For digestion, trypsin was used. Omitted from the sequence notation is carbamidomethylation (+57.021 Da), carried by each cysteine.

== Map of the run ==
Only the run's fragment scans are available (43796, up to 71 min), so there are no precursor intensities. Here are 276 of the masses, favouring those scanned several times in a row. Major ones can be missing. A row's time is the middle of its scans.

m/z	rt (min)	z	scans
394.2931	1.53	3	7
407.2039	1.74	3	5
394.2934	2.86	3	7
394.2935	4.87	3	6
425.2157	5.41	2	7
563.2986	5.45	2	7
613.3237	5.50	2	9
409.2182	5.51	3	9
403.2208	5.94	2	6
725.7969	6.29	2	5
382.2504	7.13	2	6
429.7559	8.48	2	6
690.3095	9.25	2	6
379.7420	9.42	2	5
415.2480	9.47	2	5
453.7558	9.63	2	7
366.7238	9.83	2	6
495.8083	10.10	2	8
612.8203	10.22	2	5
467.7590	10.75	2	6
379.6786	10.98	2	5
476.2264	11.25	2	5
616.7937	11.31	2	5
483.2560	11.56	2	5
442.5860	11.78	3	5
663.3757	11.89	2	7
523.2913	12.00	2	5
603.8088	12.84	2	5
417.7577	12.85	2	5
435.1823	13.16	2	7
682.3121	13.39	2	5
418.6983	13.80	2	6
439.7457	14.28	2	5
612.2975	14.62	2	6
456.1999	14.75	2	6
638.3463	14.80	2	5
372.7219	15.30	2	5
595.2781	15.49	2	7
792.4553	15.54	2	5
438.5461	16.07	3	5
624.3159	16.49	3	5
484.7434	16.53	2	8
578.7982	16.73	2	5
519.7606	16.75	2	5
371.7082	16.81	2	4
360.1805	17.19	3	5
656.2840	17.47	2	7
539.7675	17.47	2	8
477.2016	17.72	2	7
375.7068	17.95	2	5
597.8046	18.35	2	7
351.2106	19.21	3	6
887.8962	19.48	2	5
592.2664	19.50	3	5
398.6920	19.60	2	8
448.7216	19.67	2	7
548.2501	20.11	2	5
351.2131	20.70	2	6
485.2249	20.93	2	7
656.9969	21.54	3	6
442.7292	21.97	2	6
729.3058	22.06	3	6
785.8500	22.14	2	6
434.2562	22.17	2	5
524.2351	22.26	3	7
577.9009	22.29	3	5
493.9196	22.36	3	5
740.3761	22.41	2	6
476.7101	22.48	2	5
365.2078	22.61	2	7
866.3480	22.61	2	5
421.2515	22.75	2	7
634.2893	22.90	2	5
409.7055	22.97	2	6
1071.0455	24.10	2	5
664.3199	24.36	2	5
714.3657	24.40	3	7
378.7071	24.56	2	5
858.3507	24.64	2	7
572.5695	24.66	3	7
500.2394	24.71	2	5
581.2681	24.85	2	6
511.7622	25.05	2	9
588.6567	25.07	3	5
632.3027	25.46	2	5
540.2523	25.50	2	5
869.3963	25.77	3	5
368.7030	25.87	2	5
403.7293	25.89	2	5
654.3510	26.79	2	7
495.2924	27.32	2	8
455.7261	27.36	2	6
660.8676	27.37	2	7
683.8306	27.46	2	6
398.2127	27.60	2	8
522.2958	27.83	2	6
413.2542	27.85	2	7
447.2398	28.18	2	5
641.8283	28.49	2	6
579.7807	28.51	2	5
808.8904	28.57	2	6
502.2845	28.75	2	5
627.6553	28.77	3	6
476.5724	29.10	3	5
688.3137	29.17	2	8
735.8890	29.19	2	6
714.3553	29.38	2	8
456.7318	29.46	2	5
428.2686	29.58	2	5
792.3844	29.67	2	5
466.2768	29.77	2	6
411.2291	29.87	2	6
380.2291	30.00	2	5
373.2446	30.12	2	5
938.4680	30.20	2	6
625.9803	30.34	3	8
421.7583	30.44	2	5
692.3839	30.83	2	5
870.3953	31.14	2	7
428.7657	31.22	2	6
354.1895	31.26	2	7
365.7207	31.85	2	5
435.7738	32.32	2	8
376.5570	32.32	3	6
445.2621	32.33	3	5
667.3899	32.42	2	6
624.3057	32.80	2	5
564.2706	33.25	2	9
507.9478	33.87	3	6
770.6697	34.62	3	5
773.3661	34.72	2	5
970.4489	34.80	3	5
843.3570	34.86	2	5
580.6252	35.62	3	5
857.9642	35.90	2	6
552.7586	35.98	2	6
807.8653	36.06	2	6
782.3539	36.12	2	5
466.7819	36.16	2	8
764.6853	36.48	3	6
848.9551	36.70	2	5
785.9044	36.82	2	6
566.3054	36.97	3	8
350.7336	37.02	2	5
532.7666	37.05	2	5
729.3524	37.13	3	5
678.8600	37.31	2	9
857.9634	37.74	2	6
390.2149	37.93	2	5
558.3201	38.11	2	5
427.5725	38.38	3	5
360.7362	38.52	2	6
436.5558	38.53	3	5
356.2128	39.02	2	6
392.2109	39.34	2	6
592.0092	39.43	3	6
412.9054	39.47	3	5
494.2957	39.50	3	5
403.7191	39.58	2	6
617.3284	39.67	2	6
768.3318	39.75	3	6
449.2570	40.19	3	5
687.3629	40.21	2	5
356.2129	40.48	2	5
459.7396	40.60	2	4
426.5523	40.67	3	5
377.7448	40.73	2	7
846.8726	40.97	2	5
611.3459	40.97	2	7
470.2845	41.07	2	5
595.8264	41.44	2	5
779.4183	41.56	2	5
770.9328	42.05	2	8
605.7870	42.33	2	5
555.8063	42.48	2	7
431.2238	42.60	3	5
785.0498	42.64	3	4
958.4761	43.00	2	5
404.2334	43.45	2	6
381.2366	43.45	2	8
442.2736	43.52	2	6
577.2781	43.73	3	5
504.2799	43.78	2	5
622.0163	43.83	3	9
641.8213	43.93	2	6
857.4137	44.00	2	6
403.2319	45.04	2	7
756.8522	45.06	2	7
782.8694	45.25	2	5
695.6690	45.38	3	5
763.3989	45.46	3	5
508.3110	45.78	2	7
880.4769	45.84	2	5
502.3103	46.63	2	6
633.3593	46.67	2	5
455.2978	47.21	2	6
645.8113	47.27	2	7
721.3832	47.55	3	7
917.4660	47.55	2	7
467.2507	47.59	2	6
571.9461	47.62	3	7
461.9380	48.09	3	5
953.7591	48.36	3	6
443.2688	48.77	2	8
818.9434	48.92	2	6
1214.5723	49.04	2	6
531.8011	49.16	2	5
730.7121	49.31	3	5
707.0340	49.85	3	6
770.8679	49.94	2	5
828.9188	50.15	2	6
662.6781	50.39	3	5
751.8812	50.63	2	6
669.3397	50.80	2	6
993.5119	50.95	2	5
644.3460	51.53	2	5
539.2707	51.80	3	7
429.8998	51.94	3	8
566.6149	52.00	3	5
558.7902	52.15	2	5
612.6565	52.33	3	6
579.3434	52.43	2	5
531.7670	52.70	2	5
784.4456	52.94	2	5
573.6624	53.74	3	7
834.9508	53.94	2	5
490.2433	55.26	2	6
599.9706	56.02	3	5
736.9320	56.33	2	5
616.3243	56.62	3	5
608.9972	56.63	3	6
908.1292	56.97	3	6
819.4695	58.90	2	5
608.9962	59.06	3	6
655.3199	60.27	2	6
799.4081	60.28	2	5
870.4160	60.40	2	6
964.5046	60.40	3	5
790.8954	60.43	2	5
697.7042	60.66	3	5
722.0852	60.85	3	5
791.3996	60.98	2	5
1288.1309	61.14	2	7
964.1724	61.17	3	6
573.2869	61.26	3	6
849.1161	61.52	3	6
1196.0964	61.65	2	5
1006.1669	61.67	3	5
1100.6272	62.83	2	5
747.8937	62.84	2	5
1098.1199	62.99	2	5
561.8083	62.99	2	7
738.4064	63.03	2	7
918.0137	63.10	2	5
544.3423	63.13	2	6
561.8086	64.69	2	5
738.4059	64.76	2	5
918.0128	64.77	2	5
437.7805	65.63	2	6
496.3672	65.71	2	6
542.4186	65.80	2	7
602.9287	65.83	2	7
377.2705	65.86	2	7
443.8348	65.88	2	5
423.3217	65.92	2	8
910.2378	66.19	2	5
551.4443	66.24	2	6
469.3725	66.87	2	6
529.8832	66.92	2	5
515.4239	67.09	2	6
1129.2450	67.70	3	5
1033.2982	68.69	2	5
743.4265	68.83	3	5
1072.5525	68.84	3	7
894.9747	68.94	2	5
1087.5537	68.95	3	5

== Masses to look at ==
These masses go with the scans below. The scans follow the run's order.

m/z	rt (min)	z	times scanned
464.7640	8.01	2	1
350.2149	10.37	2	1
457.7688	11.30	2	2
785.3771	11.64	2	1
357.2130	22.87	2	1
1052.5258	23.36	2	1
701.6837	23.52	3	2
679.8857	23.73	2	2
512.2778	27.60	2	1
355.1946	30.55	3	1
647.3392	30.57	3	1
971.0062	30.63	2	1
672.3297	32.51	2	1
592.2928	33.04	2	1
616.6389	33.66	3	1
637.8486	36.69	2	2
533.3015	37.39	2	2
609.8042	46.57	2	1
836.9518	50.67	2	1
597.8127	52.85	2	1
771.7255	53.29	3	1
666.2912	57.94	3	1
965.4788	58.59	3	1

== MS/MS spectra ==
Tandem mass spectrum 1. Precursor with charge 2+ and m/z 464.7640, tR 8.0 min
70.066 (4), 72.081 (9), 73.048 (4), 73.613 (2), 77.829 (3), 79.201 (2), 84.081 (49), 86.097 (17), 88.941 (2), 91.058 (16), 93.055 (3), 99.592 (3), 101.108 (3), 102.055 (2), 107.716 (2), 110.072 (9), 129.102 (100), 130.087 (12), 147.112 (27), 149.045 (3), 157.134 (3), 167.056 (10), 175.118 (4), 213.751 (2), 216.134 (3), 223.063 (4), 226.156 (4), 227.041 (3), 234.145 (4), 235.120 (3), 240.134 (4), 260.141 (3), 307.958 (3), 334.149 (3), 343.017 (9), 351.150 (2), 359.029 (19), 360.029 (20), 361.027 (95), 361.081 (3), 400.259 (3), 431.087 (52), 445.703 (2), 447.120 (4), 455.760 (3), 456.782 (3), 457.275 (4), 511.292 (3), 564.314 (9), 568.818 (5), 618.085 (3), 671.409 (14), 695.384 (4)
Rank 1: unidentified

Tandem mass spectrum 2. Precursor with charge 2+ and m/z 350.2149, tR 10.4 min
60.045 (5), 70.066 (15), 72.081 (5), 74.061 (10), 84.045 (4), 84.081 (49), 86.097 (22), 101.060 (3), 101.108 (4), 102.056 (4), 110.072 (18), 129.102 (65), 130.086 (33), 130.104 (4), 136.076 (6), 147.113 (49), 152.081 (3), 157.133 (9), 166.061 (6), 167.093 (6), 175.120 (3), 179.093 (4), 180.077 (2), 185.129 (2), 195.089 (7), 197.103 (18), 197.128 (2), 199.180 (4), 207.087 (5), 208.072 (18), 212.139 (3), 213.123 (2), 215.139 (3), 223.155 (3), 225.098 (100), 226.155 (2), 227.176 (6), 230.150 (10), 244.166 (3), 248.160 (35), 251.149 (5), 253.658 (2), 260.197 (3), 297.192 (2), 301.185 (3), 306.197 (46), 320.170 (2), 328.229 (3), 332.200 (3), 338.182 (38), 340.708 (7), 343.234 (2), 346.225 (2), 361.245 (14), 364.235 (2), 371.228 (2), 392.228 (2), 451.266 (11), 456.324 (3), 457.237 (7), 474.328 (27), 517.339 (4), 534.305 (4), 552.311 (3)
Rank 1: not identified

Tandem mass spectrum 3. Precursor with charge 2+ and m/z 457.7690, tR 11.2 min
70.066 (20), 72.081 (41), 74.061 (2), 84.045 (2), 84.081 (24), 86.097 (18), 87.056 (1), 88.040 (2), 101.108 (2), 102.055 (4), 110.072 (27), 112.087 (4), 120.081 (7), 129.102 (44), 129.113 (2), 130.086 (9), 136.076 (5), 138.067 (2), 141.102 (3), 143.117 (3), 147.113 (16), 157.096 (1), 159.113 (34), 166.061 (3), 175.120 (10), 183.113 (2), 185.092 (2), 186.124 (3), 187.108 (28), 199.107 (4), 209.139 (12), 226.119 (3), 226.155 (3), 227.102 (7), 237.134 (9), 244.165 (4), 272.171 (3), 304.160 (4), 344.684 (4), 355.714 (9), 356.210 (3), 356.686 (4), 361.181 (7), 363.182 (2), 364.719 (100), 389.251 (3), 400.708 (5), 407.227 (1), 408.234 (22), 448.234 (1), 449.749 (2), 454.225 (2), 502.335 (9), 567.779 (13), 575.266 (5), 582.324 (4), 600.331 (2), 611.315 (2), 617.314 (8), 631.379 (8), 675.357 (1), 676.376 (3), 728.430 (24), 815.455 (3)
Rank 1: VSPELNKK
Confidence: high
Not ruled out: nothing close
Peaks accounted for: 147.113 [y1] | 389.251 [y3] | 502.335 [y4] | 631.379 [y5] | 728.430 [y6] | 364.719 [y6(2+)] | 815.455 [y7] | 408.234 [y7(2+)] | 187.108 [b2] | 129.102 [y1-H2O] | 130.086 [y1-NH3] | 355.714 [y6-H2O(2+)] | 159.113 [a2] | 157.096 [int. SP-CO] | 185.092 [int. SP] | 199.107 [int. PE-CO] | 227.102 [int. PE] | 582.324 [int. PELNK] | 70.066 [Imm-P] | 72.081 [Imm-V] | 84.045 [Imm-E-H2O] | 84.081 [Imm-K-NH3] | 86.097 [Imm-L/I] | 87.056 [Imm-N] | 101.108 [Imm-K] | 102.055 [Imm-E]

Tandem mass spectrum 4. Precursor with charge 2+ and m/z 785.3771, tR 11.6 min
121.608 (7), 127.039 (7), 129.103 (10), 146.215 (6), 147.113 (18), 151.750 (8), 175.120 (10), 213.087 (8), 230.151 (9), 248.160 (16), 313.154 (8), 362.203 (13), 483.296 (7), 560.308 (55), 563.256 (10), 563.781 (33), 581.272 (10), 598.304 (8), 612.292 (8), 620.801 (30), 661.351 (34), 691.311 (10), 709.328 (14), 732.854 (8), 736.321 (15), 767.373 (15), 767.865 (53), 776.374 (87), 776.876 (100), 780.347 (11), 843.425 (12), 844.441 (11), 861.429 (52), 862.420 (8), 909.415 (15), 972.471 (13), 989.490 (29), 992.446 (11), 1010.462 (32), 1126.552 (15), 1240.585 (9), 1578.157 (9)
Rank 1: ETVNHQAETPTNTK
Confidence: high
Not ruled out: nothing close
Peaks accounted for: 147.113 [y1] | 248.160 [y2] | 362.203 [y3] | 560.308 [y5] | 661.351 [y6] | 861.429 [y8] | 989.490 [y9] | 1126.552 [y10] | 563.781 [y10(2+)] | 1240.585 [y11] | 620.801 [y11(2+)] | 581.272 [b5] | 709.328 [b6] | 909.415 [b8] | 1010.462 [b9] | 129.103 [y1-H2O] | 230.151 [y2-H2O] | 843.425 [y8-H2O] | 972.471 [y9-NH3] | 612.292 [y11-NH3(2+)] | 213.087 [b2-H2O] | 563.256 [b5-H2O] | 691.311 [b6-H2O] | 992.446 [b9-H2O] | 776.374 [p-H2O(2+)] | 776.876 [p-NH3(2+)] | 313.154 [int. PTN]

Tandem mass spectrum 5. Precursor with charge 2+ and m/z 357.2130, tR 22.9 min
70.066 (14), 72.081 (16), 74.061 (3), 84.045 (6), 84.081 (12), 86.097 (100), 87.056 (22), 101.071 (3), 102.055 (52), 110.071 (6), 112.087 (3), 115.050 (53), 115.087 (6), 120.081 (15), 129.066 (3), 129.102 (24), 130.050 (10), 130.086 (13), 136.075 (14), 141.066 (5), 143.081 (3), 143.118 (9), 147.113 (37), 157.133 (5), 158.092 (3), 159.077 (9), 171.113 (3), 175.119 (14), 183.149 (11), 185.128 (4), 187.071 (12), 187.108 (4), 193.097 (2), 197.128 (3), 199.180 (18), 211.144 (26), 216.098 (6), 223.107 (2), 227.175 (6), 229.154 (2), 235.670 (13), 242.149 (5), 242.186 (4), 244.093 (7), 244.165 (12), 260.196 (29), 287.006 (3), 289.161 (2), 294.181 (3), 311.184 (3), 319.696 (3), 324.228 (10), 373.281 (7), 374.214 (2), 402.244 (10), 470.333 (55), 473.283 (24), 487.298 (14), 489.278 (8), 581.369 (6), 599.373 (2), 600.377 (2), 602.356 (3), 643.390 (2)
Rank 1: GGEPLLK
Confidence: medium
Not ruled out: nothing close
Peaks accounted for: 147.113 [y1] | 260.196 [y2] | 373.281 [y3] | 470.333 [y4] | 235.670 [y4(2+)] | 599.373 [y5] | 115.050 [b2] | 244.093 [b3] | 129.102 [y1-H2O] | 130.086 [y1-NH3] | 242.186 [y2-H2O] | 581.369 [y5-H2O] | 319.696 [y6-H2O(2+)] | 87.056 [a2] | 216.098 [a3] | 159.077 [int. GE-CO] | 183.149 [int. PL-CO] | 187.071 [int. GE] | 199.180 [int. LL-CO] | 211.144 [int. PL] | 227.175 [int. LL] | 324.228 [int. PLL] | 70.066 [Imm-P] | 84.045 [Imm-E-H2O] | 84.081 [Imm-K-NH3] | 86.097 [Imm-L/I] | 102.055 [Imm-E]

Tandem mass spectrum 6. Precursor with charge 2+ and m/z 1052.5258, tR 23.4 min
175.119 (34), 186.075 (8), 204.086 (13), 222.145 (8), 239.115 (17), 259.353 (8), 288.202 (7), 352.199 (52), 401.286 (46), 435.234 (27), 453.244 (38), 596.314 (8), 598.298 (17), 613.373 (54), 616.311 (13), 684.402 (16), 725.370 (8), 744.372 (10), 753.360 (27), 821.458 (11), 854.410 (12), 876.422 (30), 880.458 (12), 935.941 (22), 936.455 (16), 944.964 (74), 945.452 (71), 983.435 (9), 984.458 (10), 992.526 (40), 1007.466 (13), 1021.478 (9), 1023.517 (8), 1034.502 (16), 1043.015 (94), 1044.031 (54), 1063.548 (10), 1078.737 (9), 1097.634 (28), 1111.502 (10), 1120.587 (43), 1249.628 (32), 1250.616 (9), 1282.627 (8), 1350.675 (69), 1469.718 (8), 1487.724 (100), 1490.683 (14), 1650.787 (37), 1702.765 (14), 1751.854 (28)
Rank 1: TIHTYHTEGAGGGHAPDIIR at M+1
Confidence: high
Not ruled out: nothing close
Peaks accounted for: 175.119 [y1] | 288.202 [y2] | 401.286 [y3] | 613.373 [y5] | 684.402 [y6] | 821.458 [y7] | 992.526 [y10] | 1063.548 [y11] | 1120.587 [y12] | 1249.628 [y13] | 1350.675 [y14] | 1487.724 [y15] | 744.372 [y15(2+)] | 1650.787 [y16] | 1751.854 [y17] | 876.422 [y17(2+)] | 944.964 [y18(2+)] | 352.199 [b3] | 453.244 [b4] | 616.311 [b5] | 753.360 [b6] | 854.410 [b7] | 1111.502 [b10] | 1490.683 [b15] | 1702.765 [b17] | 1469.718 [y15-H2O] | 935.941 [y18-H2O(2+)] | 936.455 [y18-NH3(2+)] | 435.234 [b4-H2O] | 598.298 [b5-H2O] | 725.370 [a6] | 1043.015 [p-H2O(2+)] | 239.115 [int. HT]

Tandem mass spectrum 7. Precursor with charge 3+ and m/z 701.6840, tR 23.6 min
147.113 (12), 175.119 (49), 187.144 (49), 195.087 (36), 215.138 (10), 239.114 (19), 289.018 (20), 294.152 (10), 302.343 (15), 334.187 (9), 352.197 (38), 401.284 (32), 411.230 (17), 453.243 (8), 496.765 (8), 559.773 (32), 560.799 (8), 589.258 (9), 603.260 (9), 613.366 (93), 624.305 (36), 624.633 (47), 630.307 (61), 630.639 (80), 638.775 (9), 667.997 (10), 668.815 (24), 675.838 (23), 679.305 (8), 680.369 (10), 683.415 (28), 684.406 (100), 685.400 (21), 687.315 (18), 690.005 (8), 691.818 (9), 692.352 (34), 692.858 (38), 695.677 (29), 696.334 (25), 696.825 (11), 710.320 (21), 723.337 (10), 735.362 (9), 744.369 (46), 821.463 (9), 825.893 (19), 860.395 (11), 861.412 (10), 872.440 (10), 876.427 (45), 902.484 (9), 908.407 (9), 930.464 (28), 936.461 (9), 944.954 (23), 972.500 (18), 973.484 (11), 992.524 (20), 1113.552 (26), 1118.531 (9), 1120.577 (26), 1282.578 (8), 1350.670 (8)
Rank 1: TIHTYHTEGAGGGHAPDIIR
Confidence: high
Not ruled out: nothing close
Peaks accounted for: 175.119 [y1] | 401.284 [y3] | 613.366 [y5] | 684.406 [y6] | 821.463 [y7] | 411.230 [y7(2+)] | 992.524 [y10] | 496.765 [y10(2+)] | 1120.577 [y12] | 560.799 [y12(2+)] | 1350.670 [y14] | 675.838 [y14(2+)] | 744.369 [y15(2+)] | 825.893 [y16(2+)] | 876.427 [y17(2+)] | 944.954 [y18(2+)] | 630.307 [y18(3+)] | 667.997 [y19(3+)] | 215.138 [b2] | 352.197 [b3] | 453.243 [b4] | 1282.578 [b13] | 710.320 [b14(2+)] | 908.407 [b18(2+)] | 334.187 [b3-H2O] | 735.362 [b6-H2O] | 187.144 [a2] | 695.677 [p-H2O(3+)] | 195.087 [int. GH] | 239.114 [int. HT] | 630.639 [y18(3+)+i]

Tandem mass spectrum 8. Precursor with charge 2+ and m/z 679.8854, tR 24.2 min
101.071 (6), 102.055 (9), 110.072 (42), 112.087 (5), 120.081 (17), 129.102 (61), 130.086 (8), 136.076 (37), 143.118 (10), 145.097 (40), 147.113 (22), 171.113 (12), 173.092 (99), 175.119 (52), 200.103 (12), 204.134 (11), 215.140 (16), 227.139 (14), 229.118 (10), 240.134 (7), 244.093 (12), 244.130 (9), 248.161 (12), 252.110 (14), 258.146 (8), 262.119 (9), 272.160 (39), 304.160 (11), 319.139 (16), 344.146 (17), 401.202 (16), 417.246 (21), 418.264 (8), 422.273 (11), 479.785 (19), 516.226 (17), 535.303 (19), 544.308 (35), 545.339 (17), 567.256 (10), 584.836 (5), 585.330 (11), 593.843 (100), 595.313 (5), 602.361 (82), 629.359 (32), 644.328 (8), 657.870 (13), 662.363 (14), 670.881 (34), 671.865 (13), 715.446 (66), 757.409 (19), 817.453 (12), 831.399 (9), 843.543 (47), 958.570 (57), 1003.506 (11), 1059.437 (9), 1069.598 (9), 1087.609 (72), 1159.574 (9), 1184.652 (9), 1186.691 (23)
Rank 1: TAVEDKLGKLER
Confidence: high
Not ruled out: nothing close
Peaks accounted for: 175.119 [y1] | 304.160 [y2] | 417.246 [y3] | 545.339 [y4] | 602.361 [y5] | 715.446 [y6] | 843.543 [y7] | 422.273 [y7(2+)] | 958.570 [y8] | 479.785 [y8(2+)] | 1087.609 [y9] | 544.308 [y9(2+)] | 1186.691 [y10] | 593.843 [y10(2+)] | 629.359 [y11(2+)] | 173.092 [b2] | 272.160 [b3] | 401.202 [b4] | 516.226 [b5] | 644.328 [b6] | 757.409 [b7] | 1184.652 [b11] | 585.330 [y5-NH3] | 1069.598 [y9-H2O] | 535.303 [y9-H2O(2+)] | 584.836 [y10-H2O(2+)] | 145.097 [a2] | 670.881 [p-H2O(2+)] | 143.118 [int. AV-CO] | 171.113 [int. AV] | 229.118 [int. VE] | 244.130 [int. DK] | 344.146 [int. VED] | 102.055 [Imm-E] | 112.087 [Imm-R-NH3]

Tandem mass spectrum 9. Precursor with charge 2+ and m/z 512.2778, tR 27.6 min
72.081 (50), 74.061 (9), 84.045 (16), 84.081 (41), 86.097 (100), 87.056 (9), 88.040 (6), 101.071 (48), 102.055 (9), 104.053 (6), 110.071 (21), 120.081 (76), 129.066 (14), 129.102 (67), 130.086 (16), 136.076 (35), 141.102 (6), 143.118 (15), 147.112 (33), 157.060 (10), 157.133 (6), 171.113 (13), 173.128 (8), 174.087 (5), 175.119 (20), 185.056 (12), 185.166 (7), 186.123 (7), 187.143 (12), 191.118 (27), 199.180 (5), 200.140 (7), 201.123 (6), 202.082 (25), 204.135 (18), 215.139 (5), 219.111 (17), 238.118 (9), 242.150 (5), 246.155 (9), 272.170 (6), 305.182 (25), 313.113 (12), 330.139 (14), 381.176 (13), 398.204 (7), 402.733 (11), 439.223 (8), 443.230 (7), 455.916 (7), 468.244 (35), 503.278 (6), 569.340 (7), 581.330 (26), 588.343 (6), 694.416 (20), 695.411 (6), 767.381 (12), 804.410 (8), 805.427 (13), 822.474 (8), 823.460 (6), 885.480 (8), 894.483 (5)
Rank 1: SNQLIYTGK
Confidence: high
Not ruled out: nothing close
Peaks accounted for: 147.112 [y1] | 204.135 [y2] | 305.182 [y3] | 468.244 [y4] | 581.330 [y5] | 694.416 [y6] | 822.474 [y7] | 202.082 [b2] | 330.139 [b3] | 443.230 [b4] | 129.102 [y1-H2O] | 130.086 [y1-NH3] | 186.123 [y2-H2O] | 402.733 [y7-H2O(2+)] | 185.056 [b2-NH3] | 313.113 [b3-NH3] | 174.087 [a2] | 503.278 [p-H2O(2+)] | 74.061 [Imm-T] | 84.045 [Imm-Q-NH3] | 84.081 [Imm-K-NH3] | 86.097 [Imm-L/I] | 87.056 [Imm-N] | 101.071 [Imm-Q] | 136.076 [Imm-Y]

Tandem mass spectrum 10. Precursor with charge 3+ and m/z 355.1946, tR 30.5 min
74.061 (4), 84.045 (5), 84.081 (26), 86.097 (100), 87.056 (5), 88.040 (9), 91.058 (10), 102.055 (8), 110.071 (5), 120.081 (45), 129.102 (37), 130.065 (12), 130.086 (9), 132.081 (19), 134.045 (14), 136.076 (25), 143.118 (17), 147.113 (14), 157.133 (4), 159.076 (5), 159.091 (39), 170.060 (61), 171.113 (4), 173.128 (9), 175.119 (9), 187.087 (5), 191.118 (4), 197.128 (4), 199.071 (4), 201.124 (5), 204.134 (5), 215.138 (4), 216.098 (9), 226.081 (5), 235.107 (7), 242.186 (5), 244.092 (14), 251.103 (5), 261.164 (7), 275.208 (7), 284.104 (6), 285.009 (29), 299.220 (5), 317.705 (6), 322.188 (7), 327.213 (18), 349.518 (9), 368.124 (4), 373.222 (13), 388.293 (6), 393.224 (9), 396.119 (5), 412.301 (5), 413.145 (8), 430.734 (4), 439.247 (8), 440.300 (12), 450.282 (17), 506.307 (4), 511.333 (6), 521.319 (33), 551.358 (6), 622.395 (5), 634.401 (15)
Rank 1: WNELAFRK
Confidence: high
Not ruled out: nothing close
Peaks accounted for: 147.113 [y1] | 74.061 [y1(2+)] | 450.282 [y3] | 521.319 [y4] | 261.164 [y4(2+)] | 634.401 [y5] | 317.705 [y5(2+)] | 439.247 [y7(2+)] | 129.102 [y1-H2O] | 130.086 [y1-NH3] | 373.222 [y6-H2O(2+)] | 430.734 [y7-NH3(2+)] | 284.104 [b2-NH3] | 413.145 [b3-NH3] | 349.518 [p-NH3(3+)] | 216.098 [int. NE-CO] | 226.081 [int. NE-H2O] | 244.092 [int. NE] | 84.045 [Imm-E-H2O] | 84.081 [Imm-K-NH3] | 86.097 [Imm-L/I] | 87.056 [Imm-N] | 102.055 [Imm-E] | 120.081 [Imm-F] | 159.091 [Imm-W]

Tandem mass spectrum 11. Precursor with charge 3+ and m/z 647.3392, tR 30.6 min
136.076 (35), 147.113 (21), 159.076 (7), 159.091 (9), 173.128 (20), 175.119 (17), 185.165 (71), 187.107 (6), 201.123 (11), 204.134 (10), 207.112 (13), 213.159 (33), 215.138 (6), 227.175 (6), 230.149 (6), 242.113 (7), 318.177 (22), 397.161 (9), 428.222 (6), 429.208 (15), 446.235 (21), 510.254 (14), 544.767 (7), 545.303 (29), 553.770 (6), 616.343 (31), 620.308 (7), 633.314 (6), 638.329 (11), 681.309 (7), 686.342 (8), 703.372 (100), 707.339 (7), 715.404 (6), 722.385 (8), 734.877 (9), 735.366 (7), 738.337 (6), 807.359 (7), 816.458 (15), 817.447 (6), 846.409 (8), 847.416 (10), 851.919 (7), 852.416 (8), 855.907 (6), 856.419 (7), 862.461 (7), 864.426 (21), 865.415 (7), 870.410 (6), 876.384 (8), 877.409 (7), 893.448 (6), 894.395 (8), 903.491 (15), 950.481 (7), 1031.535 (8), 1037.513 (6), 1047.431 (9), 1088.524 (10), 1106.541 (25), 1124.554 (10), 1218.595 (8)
Rank 1: VIVCHLGNGSSISAVQNGK
Confidence: high
Not ruled out: nothing close
Peaks accounted for: 147.113 [y1] | 204.134 [y2] | 318.177 [y3] | 446.235 [y4] | 545.303 [y5] | 616.343 [y6] | 703.372 [y7] | 816.458 [y8] | 903.491 [y9] | 1218.595 [y13] | 734.877 [y15(2+)] | 864.426 [y17(2+)] | 213.159 [b2] | 950.481 [b9] | 1037.513 [b10] | 1124.554 [b11] | 187.107 [y2-NH3] | 428.222 [y4-H2O] | 429.208 [y4-NH3] | 686.342 [y7-NH3] | 855.907 [y17-NH3(2+)] | 510.254 [b10-H2O(2+)] | 1106.541 [b11-H2O] | 553.770 [b11-H2O(2+)] | 185.165 [a2] | 159.076 [int. SA] | 173.128 [int. SI-CO] | 201.123 [int. SI]

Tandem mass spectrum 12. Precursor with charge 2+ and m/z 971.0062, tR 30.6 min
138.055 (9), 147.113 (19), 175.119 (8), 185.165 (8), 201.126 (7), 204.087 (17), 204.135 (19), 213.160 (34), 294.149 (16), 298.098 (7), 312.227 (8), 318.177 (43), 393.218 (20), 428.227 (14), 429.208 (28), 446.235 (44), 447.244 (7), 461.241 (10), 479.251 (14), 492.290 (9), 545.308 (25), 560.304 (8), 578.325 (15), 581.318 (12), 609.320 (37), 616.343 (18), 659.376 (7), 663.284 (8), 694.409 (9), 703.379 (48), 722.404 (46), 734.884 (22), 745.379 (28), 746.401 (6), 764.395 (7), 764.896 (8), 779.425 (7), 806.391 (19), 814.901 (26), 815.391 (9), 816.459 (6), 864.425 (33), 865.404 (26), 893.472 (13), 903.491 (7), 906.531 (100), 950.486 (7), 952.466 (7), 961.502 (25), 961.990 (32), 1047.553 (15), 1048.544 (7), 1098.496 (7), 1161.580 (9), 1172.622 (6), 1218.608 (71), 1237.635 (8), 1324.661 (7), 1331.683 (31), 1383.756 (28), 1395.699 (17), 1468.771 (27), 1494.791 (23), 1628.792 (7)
Rank 1: VIVCHLGNGSSISAVQNGK at M+1
Confidence: high
Not ruled out: nothing close
Peaks accounted for: 147.113 [y1] | 204.135 [y2] | 318.177 [y3] | 446.235 [y4] | 545.308 [y5] | 616.343 [y6] | 703.379 [y7] | 816.459 [y8] | 903.491 [y9] | 1047.553 [y11] | 1161.580 [y12] | 1218.608 [y13] | 1331.683 [y14] | 1468.771 [y15] | 734.884 [y15(2+)] | 1628.792 [y16] | 814.901 [y16(2+)] | 864.425 [y17(2+)] | 213.160 [b2] | 312.227 [b3] | 609.320 [b5] | 722.404 [b6] | 779.425 [b7] | 893.472 [b8] | 950.486 [b9] | 1237.635 [b12] | 1324.661 [b13] | 1395.699 [b14] | 1494.791 [b15] | 428.227 [y4-H2O] | 429.208 [y4-NH3] | 806.391 [y16-NH3(2+)] | 185.165 [a2] | 694.409 [a6] | 961.502 [p-H2O(2+)] | 961.990 [p-NH3(2+)] | 201.126 [int. SI] | 298.098 [int. CH]

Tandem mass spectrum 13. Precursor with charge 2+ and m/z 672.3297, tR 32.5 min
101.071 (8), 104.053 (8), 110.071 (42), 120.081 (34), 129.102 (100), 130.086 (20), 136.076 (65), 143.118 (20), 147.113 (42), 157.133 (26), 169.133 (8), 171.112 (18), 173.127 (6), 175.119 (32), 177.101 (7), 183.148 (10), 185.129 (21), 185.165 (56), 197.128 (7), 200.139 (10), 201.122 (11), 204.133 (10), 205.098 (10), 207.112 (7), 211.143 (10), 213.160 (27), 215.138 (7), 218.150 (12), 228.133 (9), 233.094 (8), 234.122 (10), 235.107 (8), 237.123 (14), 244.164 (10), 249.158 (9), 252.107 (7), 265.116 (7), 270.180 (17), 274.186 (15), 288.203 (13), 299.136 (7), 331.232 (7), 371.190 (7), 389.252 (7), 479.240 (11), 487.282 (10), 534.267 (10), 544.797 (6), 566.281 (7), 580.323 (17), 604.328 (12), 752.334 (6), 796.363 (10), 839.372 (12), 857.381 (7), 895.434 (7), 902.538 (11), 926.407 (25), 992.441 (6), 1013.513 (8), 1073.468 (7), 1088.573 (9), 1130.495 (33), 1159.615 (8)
Rank 1: VLGFSSADSSSASK at M+1
Confidence: high
Not ruled out: nothing close
Peaks accounted for: 147.113 [y1] | 479.240 [y5] | 566.281 [y6] | 752.334 [y8] | 839.372 [y9] | 926.407 [y10] | 1073.468 [y11] | 1130.495 [y12] | 213.160 [b2] | 270.180 [b3] | 129.102 [y1-H2O] | 130.086 [y1-NH3] | 185.165 [a2] | 120.081 [Imm-F]

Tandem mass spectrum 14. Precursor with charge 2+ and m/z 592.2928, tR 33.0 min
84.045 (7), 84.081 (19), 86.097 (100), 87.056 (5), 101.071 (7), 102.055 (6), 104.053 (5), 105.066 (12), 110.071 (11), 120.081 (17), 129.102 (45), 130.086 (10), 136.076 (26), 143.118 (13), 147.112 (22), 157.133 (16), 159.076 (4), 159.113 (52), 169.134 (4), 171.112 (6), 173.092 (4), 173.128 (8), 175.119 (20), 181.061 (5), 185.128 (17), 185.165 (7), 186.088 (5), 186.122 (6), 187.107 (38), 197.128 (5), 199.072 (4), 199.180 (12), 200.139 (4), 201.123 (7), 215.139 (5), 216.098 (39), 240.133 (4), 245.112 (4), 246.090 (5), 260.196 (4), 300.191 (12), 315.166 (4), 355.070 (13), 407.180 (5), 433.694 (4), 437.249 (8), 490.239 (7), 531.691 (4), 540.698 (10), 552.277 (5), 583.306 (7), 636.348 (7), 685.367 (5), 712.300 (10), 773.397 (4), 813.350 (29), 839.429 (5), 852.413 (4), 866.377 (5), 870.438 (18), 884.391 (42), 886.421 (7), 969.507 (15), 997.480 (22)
Rank 1: SVIATCDYVR
Confidence: high
Not ruled out: nothing close
Peaks accounted for: 175.119 [y1] | 437.249 [y3] | 552.277 [y4] | 712.300 [y5] | 813.350 [y6] | 407.180 [y6(2+)] | 884.391 [y7] | 997.480 [y8] | 187.107 [b2] | 300.191 [b3] | 866.377 [y7-H2O] | 433.694 [y7-H2O(2+)] | 490.239 [y8-H2O(2+)] | 159.113 [a2] | 157.133 [int. IA-CO] | 173.092 [int. AT] | 185.128 [int. IA] | 86.097 [Imm-L/I] | 136.076 [Imm-Y]

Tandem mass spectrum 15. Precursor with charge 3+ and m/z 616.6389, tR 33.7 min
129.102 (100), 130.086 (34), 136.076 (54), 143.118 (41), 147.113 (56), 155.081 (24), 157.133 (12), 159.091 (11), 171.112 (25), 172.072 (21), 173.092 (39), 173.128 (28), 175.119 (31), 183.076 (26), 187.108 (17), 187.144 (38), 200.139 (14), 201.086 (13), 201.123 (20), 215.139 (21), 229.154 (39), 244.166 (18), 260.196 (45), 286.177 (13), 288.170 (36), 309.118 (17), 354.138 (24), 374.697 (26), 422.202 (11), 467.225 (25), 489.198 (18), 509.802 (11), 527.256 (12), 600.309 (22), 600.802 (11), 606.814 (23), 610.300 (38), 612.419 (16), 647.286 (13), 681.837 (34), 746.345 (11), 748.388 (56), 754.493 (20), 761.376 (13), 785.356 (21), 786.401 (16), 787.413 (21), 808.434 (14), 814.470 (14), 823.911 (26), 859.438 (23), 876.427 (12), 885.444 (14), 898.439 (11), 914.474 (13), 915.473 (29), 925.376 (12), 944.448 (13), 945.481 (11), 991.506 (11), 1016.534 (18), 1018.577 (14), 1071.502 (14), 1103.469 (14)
Rank 1: no confident match

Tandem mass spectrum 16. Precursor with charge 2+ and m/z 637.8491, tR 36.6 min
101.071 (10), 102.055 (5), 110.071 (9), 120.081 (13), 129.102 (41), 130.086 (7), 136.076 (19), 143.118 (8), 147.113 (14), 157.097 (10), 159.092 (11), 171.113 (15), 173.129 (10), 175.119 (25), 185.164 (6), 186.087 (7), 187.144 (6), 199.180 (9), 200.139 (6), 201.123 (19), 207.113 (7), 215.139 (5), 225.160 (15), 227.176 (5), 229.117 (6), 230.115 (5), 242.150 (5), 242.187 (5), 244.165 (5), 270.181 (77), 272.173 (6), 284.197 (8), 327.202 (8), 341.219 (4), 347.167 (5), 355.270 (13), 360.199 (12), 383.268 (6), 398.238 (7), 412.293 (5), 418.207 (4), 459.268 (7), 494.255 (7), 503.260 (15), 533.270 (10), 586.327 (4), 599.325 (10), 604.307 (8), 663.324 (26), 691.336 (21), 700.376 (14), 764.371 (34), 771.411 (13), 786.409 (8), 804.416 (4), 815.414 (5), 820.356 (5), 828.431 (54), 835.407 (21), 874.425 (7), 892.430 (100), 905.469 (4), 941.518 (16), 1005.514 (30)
Rank 1: VGILGATGM[Oxidation]VGQR
Confidence: high
Not ruled out: nothing close
Peaks accounted for: 175.119 [y1] | 360.199 [y3] | 459.268 [y4] | 663.324 [y6] | 764.371 [y7] | 835.407 [y8] | 418.207 [y8(2+)] | 892.430 [y9] | 1005.514 [y10] | 503.260 [y10(2+)] | 157.097 [b2] | 270.181 [b3] | 383.268 [b4] | 599.325 [y6-CH4SO] | 700.376 [y7-CH4SO] | 771.411 [y8-CH4SO] | 828.431 [y9-CH4SO] | 874.425 [y9-H2O] | 941.518 [y10-CH4SO] | 494.255 [y10-H2O(2+)] | 129.102 [a2] | 242.187 [a3] | 355.270 [a4] | 143.118 [int. GI-CO] | 171.113 [int. GI] | 186.087 [int. GQ] | 199.180 [int. IL-CO] | 227.176 [int. IL] | 230.115 [int. GAT] | 242.150 [int. LGA] | 284.197 [int. GIL] | 341.219 [int. GILG] | 101.071 [Imm-Q]

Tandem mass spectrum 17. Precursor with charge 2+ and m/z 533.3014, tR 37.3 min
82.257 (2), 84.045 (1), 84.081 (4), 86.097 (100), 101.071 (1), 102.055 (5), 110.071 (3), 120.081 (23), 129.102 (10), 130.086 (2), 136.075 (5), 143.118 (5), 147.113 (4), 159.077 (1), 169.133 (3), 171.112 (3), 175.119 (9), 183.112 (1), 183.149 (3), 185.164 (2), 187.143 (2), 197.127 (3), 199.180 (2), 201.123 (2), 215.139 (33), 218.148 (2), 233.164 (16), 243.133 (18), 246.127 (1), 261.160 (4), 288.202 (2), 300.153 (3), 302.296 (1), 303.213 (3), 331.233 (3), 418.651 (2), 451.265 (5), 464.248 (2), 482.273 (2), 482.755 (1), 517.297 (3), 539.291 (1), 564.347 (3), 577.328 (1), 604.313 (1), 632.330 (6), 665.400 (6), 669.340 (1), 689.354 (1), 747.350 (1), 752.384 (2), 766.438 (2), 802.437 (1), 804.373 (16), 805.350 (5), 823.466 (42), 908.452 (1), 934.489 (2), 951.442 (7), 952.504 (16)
Rank 1: IEGTTLYIR
Confidence: high
Not ruled out: nothing close
Peaks accounted for: 175.119 [y1] | 288.202 [y2] | 451.265 [y3] | 564.347 [y4] | 665.400 [y5] | 766.438 [y6] | 823.466 [y7] | 952.504 [y8] | 243.133 [b2] | 300.153 [b3] | 934.489 [y8-H2O] | 215.139 [a2] | 159.077 [int. GT] | 84.045 [Imm-E-H2O] | 86.097 [Imm-L/I] | 102.055 [Imm-E] | 136.075 [Imm-Y]

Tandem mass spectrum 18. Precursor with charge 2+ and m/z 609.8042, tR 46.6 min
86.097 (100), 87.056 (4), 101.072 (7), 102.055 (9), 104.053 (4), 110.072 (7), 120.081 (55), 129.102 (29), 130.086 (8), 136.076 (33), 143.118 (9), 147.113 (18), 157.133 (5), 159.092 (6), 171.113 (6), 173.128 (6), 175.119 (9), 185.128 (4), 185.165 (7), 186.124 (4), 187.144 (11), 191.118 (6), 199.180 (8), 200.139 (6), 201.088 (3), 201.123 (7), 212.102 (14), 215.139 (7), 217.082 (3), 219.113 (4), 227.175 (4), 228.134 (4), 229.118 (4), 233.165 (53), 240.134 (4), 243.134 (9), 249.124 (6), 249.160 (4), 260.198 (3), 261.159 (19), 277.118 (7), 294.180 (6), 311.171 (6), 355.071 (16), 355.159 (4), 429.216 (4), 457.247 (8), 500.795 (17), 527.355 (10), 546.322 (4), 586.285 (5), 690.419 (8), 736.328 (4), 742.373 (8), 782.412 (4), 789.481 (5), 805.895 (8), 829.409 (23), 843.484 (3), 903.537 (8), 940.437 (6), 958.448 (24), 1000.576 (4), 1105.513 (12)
Rank 1: IFESGVEYFK
Confidence: high
Not ruled out: nothing close
Peaks accounted for: 147.113 [y1] | 294.180 [y2] | 457.247 [y3] | 586.285 [y4] | 742.373 [y6] | 829.409 [y7] | 958.448 [y8] | 1105.513 [y9] | 261.159 [b2] | 129.102 [y1-H2O] | 130.086 [y1-NH3] | 940.437 [y8-H2O] | 233.165 [a2] | 201.123 [int. VE-CO] | 217.082 [int. ES] | 229.118 [int. VE] | 249.124 [int. FE-CO] | 277.118 [int. FE] | 86.097 [Imm-L/I] | 102.055 [Imm-E] | 120.081 [Imm-F] | 136.076 [Imm-Y]

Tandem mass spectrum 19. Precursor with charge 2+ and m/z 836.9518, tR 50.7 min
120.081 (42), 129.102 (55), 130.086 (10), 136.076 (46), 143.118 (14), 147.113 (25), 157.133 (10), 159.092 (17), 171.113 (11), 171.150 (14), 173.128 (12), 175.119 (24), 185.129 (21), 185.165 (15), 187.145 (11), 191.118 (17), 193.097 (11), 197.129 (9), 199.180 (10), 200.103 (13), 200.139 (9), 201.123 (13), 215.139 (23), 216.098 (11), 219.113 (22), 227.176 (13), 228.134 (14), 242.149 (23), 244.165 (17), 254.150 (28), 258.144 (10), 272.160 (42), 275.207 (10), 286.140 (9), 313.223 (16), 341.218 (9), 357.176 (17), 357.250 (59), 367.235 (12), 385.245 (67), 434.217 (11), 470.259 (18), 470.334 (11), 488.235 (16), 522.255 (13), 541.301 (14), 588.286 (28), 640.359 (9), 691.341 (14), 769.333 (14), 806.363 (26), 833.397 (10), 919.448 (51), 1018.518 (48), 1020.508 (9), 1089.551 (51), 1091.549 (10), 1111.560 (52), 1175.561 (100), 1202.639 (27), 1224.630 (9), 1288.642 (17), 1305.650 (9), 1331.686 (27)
Rank 1: IAGVELAVIDENTTAR at M+1
Confidence: fairly high
Not ruled out: nothing close
Peaks accounted for: 175.119 [y1] | 691.341 [y6] | 806.363 [y7] | 919.448 [y8] | 1018.518 [y9] | 1089.551 [y10] | 1202.639 [y11] | 1331.686 [y12] | 185.129 [b2] | 242.149 [b3] | 341.218 [b4] | 470.259 [b5] | 157.133 [a2] | 313.223 [a4] | 228.134 [int. AGV] | 286.140 [int. GVE] | 357.176 [int. AGVE]

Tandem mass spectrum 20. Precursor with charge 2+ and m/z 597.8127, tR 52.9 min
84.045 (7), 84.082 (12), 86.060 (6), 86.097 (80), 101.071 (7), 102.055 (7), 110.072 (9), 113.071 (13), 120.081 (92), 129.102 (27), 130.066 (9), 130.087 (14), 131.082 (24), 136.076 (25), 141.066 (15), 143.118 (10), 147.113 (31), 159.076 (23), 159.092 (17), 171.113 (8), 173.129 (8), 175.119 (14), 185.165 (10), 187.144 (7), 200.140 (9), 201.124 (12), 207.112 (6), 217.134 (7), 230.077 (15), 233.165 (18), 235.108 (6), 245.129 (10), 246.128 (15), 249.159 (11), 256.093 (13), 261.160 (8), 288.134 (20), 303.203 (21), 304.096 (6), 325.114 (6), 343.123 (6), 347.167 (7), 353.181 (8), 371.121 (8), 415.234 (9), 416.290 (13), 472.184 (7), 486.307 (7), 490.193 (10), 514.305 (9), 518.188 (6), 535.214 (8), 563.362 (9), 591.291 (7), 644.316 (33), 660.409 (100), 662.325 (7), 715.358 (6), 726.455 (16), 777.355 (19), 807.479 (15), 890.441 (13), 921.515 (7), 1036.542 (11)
Rank 1: GTDNFPFLGVK
Confidence: high
Not ruled out: nothing close
Peaks accounted for: 147.113 [y1] | 303.203 [y3] | 416.290 [y4] | 563.362 [y5] | 660.409 [y6] | 807.479 [y7] | 921.515 [y8] | 1036.542 [y9] | 159.076 [b2] | 535.214 [b5] | 129.102 [y1-H2O] | 130.087 [y1-NH3] | 141.066 [b2-H2O] | 256.093 [b3-H2O] | 371.121 [b4-NH3] | 518.188 [b5-NH3] | 131.082 [a2] | 143.118 [int. LG-CO] | 171.113 [int. LG] | 217.134 [int. FP-CO] | 230.077 [int. DN] | 233.165 [int. FL-CO] | 245.129 [int. FP] | 261.160 [int. FL] | 415.234 [int. PFLG] | 514.305 [int. PFLGV] | 84.082 [Imm-K-NH3] | 86.097 [Imm-L/I] | 120.081 [Imm-F]

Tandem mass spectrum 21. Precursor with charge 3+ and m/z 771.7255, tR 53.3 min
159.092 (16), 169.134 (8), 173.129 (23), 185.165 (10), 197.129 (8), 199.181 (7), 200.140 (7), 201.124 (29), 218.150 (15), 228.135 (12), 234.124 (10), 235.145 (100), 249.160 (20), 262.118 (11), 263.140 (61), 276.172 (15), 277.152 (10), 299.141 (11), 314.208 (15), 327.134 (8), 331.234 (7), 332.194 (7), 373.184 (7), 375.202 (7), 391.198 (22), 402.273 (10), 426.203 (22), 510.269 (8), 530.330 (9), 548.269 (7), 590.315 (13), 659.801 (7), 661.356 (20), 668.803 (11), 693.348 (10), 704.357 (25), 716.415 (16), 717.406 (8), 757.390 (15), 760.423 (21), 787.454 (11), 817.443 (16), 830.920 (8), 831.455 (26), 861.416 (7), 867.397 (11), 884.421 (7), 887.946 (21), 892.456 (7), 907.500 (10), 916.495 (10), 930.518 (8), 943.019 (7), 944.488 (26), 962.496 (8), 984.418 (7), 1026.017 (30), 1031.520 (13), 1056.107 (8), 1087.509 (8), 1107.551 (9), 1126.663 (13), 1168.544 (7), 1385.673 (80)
Rank 1: unknown

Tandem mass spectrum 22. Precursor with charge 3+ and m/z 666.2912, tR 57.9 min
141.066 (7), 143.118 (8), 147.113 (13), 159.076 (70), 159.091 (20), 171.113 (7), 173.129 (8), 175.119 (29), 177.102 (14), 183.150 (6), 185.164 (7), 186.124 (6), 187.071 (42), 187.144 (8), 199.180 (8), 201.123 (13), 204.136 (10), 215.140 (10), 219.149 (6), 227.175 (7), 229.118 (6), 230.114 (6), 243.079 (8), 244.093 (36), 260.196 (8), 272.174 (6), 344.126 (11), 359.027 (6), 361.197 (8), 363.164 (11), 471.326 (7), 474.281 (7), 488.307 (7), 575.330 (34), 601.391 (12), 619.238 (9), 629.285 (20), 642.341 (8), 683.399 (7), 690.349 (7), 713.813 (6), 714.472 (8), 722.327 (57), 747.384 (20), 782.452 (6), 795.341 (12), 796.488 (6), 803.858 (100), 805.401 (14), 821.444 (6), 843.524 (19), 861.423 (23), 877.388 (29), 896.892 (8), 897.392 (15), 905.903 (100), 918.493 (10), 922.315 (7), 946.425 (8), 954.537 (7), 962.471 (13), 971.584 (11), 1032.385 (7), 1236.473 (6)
Rank 1: not identified

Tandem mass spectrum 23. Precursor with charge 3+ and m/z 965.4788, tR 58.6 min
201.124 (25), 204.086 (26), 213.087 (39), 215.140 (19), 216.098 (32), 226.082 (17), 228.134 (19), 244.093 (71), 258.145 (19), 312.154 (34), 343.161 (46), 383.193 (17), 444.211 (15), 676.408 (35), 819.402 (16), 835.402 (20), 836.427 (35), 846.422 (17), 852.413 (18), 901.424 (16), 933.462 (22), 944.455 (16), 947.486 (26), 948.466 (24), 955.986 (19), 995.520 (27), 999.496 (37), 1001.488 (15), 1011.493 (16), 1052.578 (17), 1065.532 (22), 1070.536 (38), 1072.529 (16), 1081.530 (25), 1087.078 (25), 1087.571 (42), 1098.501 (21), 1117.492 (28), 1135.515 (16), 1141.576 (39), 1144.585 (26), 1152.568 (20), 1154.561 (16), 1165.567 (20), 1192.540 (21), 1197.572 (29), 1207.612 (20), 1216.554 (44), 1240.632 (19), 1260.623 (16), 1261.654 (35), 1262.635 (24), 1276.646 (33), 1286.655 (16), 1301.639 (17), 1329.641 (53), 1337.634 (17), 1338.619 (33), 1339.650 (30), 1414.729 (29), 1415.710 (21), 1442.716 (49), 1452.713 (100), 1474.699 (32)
Rank 1: NEVTYDPYLVLIPDVAAYCPAYVVK, carrying a sodium ion in place of a proton (+21.982 Da) at an undetermined site
Confidence: fairly high
Not ruled out: nothing close
Peaks accounted for: 676.408 [y6] | 836.427 [y7] | 999.496 [y8] | 1070.536 [y9] | 1141.576 [y10] | 1240.632 [y11] | 1452.713 [y13] | 1144.585 [y20(2+)] | 1276.646 [y22(2+)] | 244.093 [b2] | 343.161 [b3] | 444.211 [b4] | 1117.492 [b9] | 1216.554 [b10] | 1329.641 [b11] | 1442.716 [b12] | 819.402 [y7-NH3] | 226.082 [b2-H2O] | 216.098 [a2] | 1301.639 [a11] | 1414.729 [a12] | 201.124 [int. VT] | 213.087 [int. PD] | 312.154 [int. PDV] | 383.193 [int. PDVA]

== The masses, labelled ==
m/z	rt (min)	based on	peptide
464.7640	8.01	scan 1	unlabelled
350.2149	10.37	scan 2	unlabelled
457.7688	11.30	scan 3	VSPELNKK
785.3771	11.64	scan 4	ETVNHQAETPTNTK
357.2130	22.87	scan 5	GGEPLLK (uncertain)
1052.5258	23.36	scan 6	TIHTYHTEGAGGGHAPDIIR at M+1
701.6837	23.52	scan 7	TIHTYHTEGAGGGHAPDIIR
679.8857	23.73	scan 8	TAVEDKLGKLER
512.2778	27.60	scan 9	SNQLIYTGK
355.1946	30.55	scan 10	WNELAFRK
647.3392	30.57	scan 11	VIVCHLGNGSSISAVQNGK
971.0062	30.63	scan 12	VIVCHLGNGSSISAVQNGK at M+1
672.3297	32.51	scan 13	VLGFSSADSSSASK at M+1
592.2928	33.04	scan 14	SVIATCDYVR
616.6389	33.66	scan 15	unlabelled
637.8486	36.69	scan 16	VGILGATGM[Oxidation]VGQR
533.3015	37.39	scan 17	IEGTTLYIR
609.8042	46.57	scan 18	IFESGVEYFK
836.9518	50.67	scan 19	IAGVELAVIDENTTAR at M+1
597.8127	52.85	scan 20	GTDNFPFLGVK
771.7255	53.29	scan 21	unlabelled
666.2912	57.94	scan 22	unlabelled
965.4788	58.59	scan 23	NEVTYDPYLVLIPDVAAYCPAYVVK + a sodium ion in place of a proton (+21.982 Da) (site open)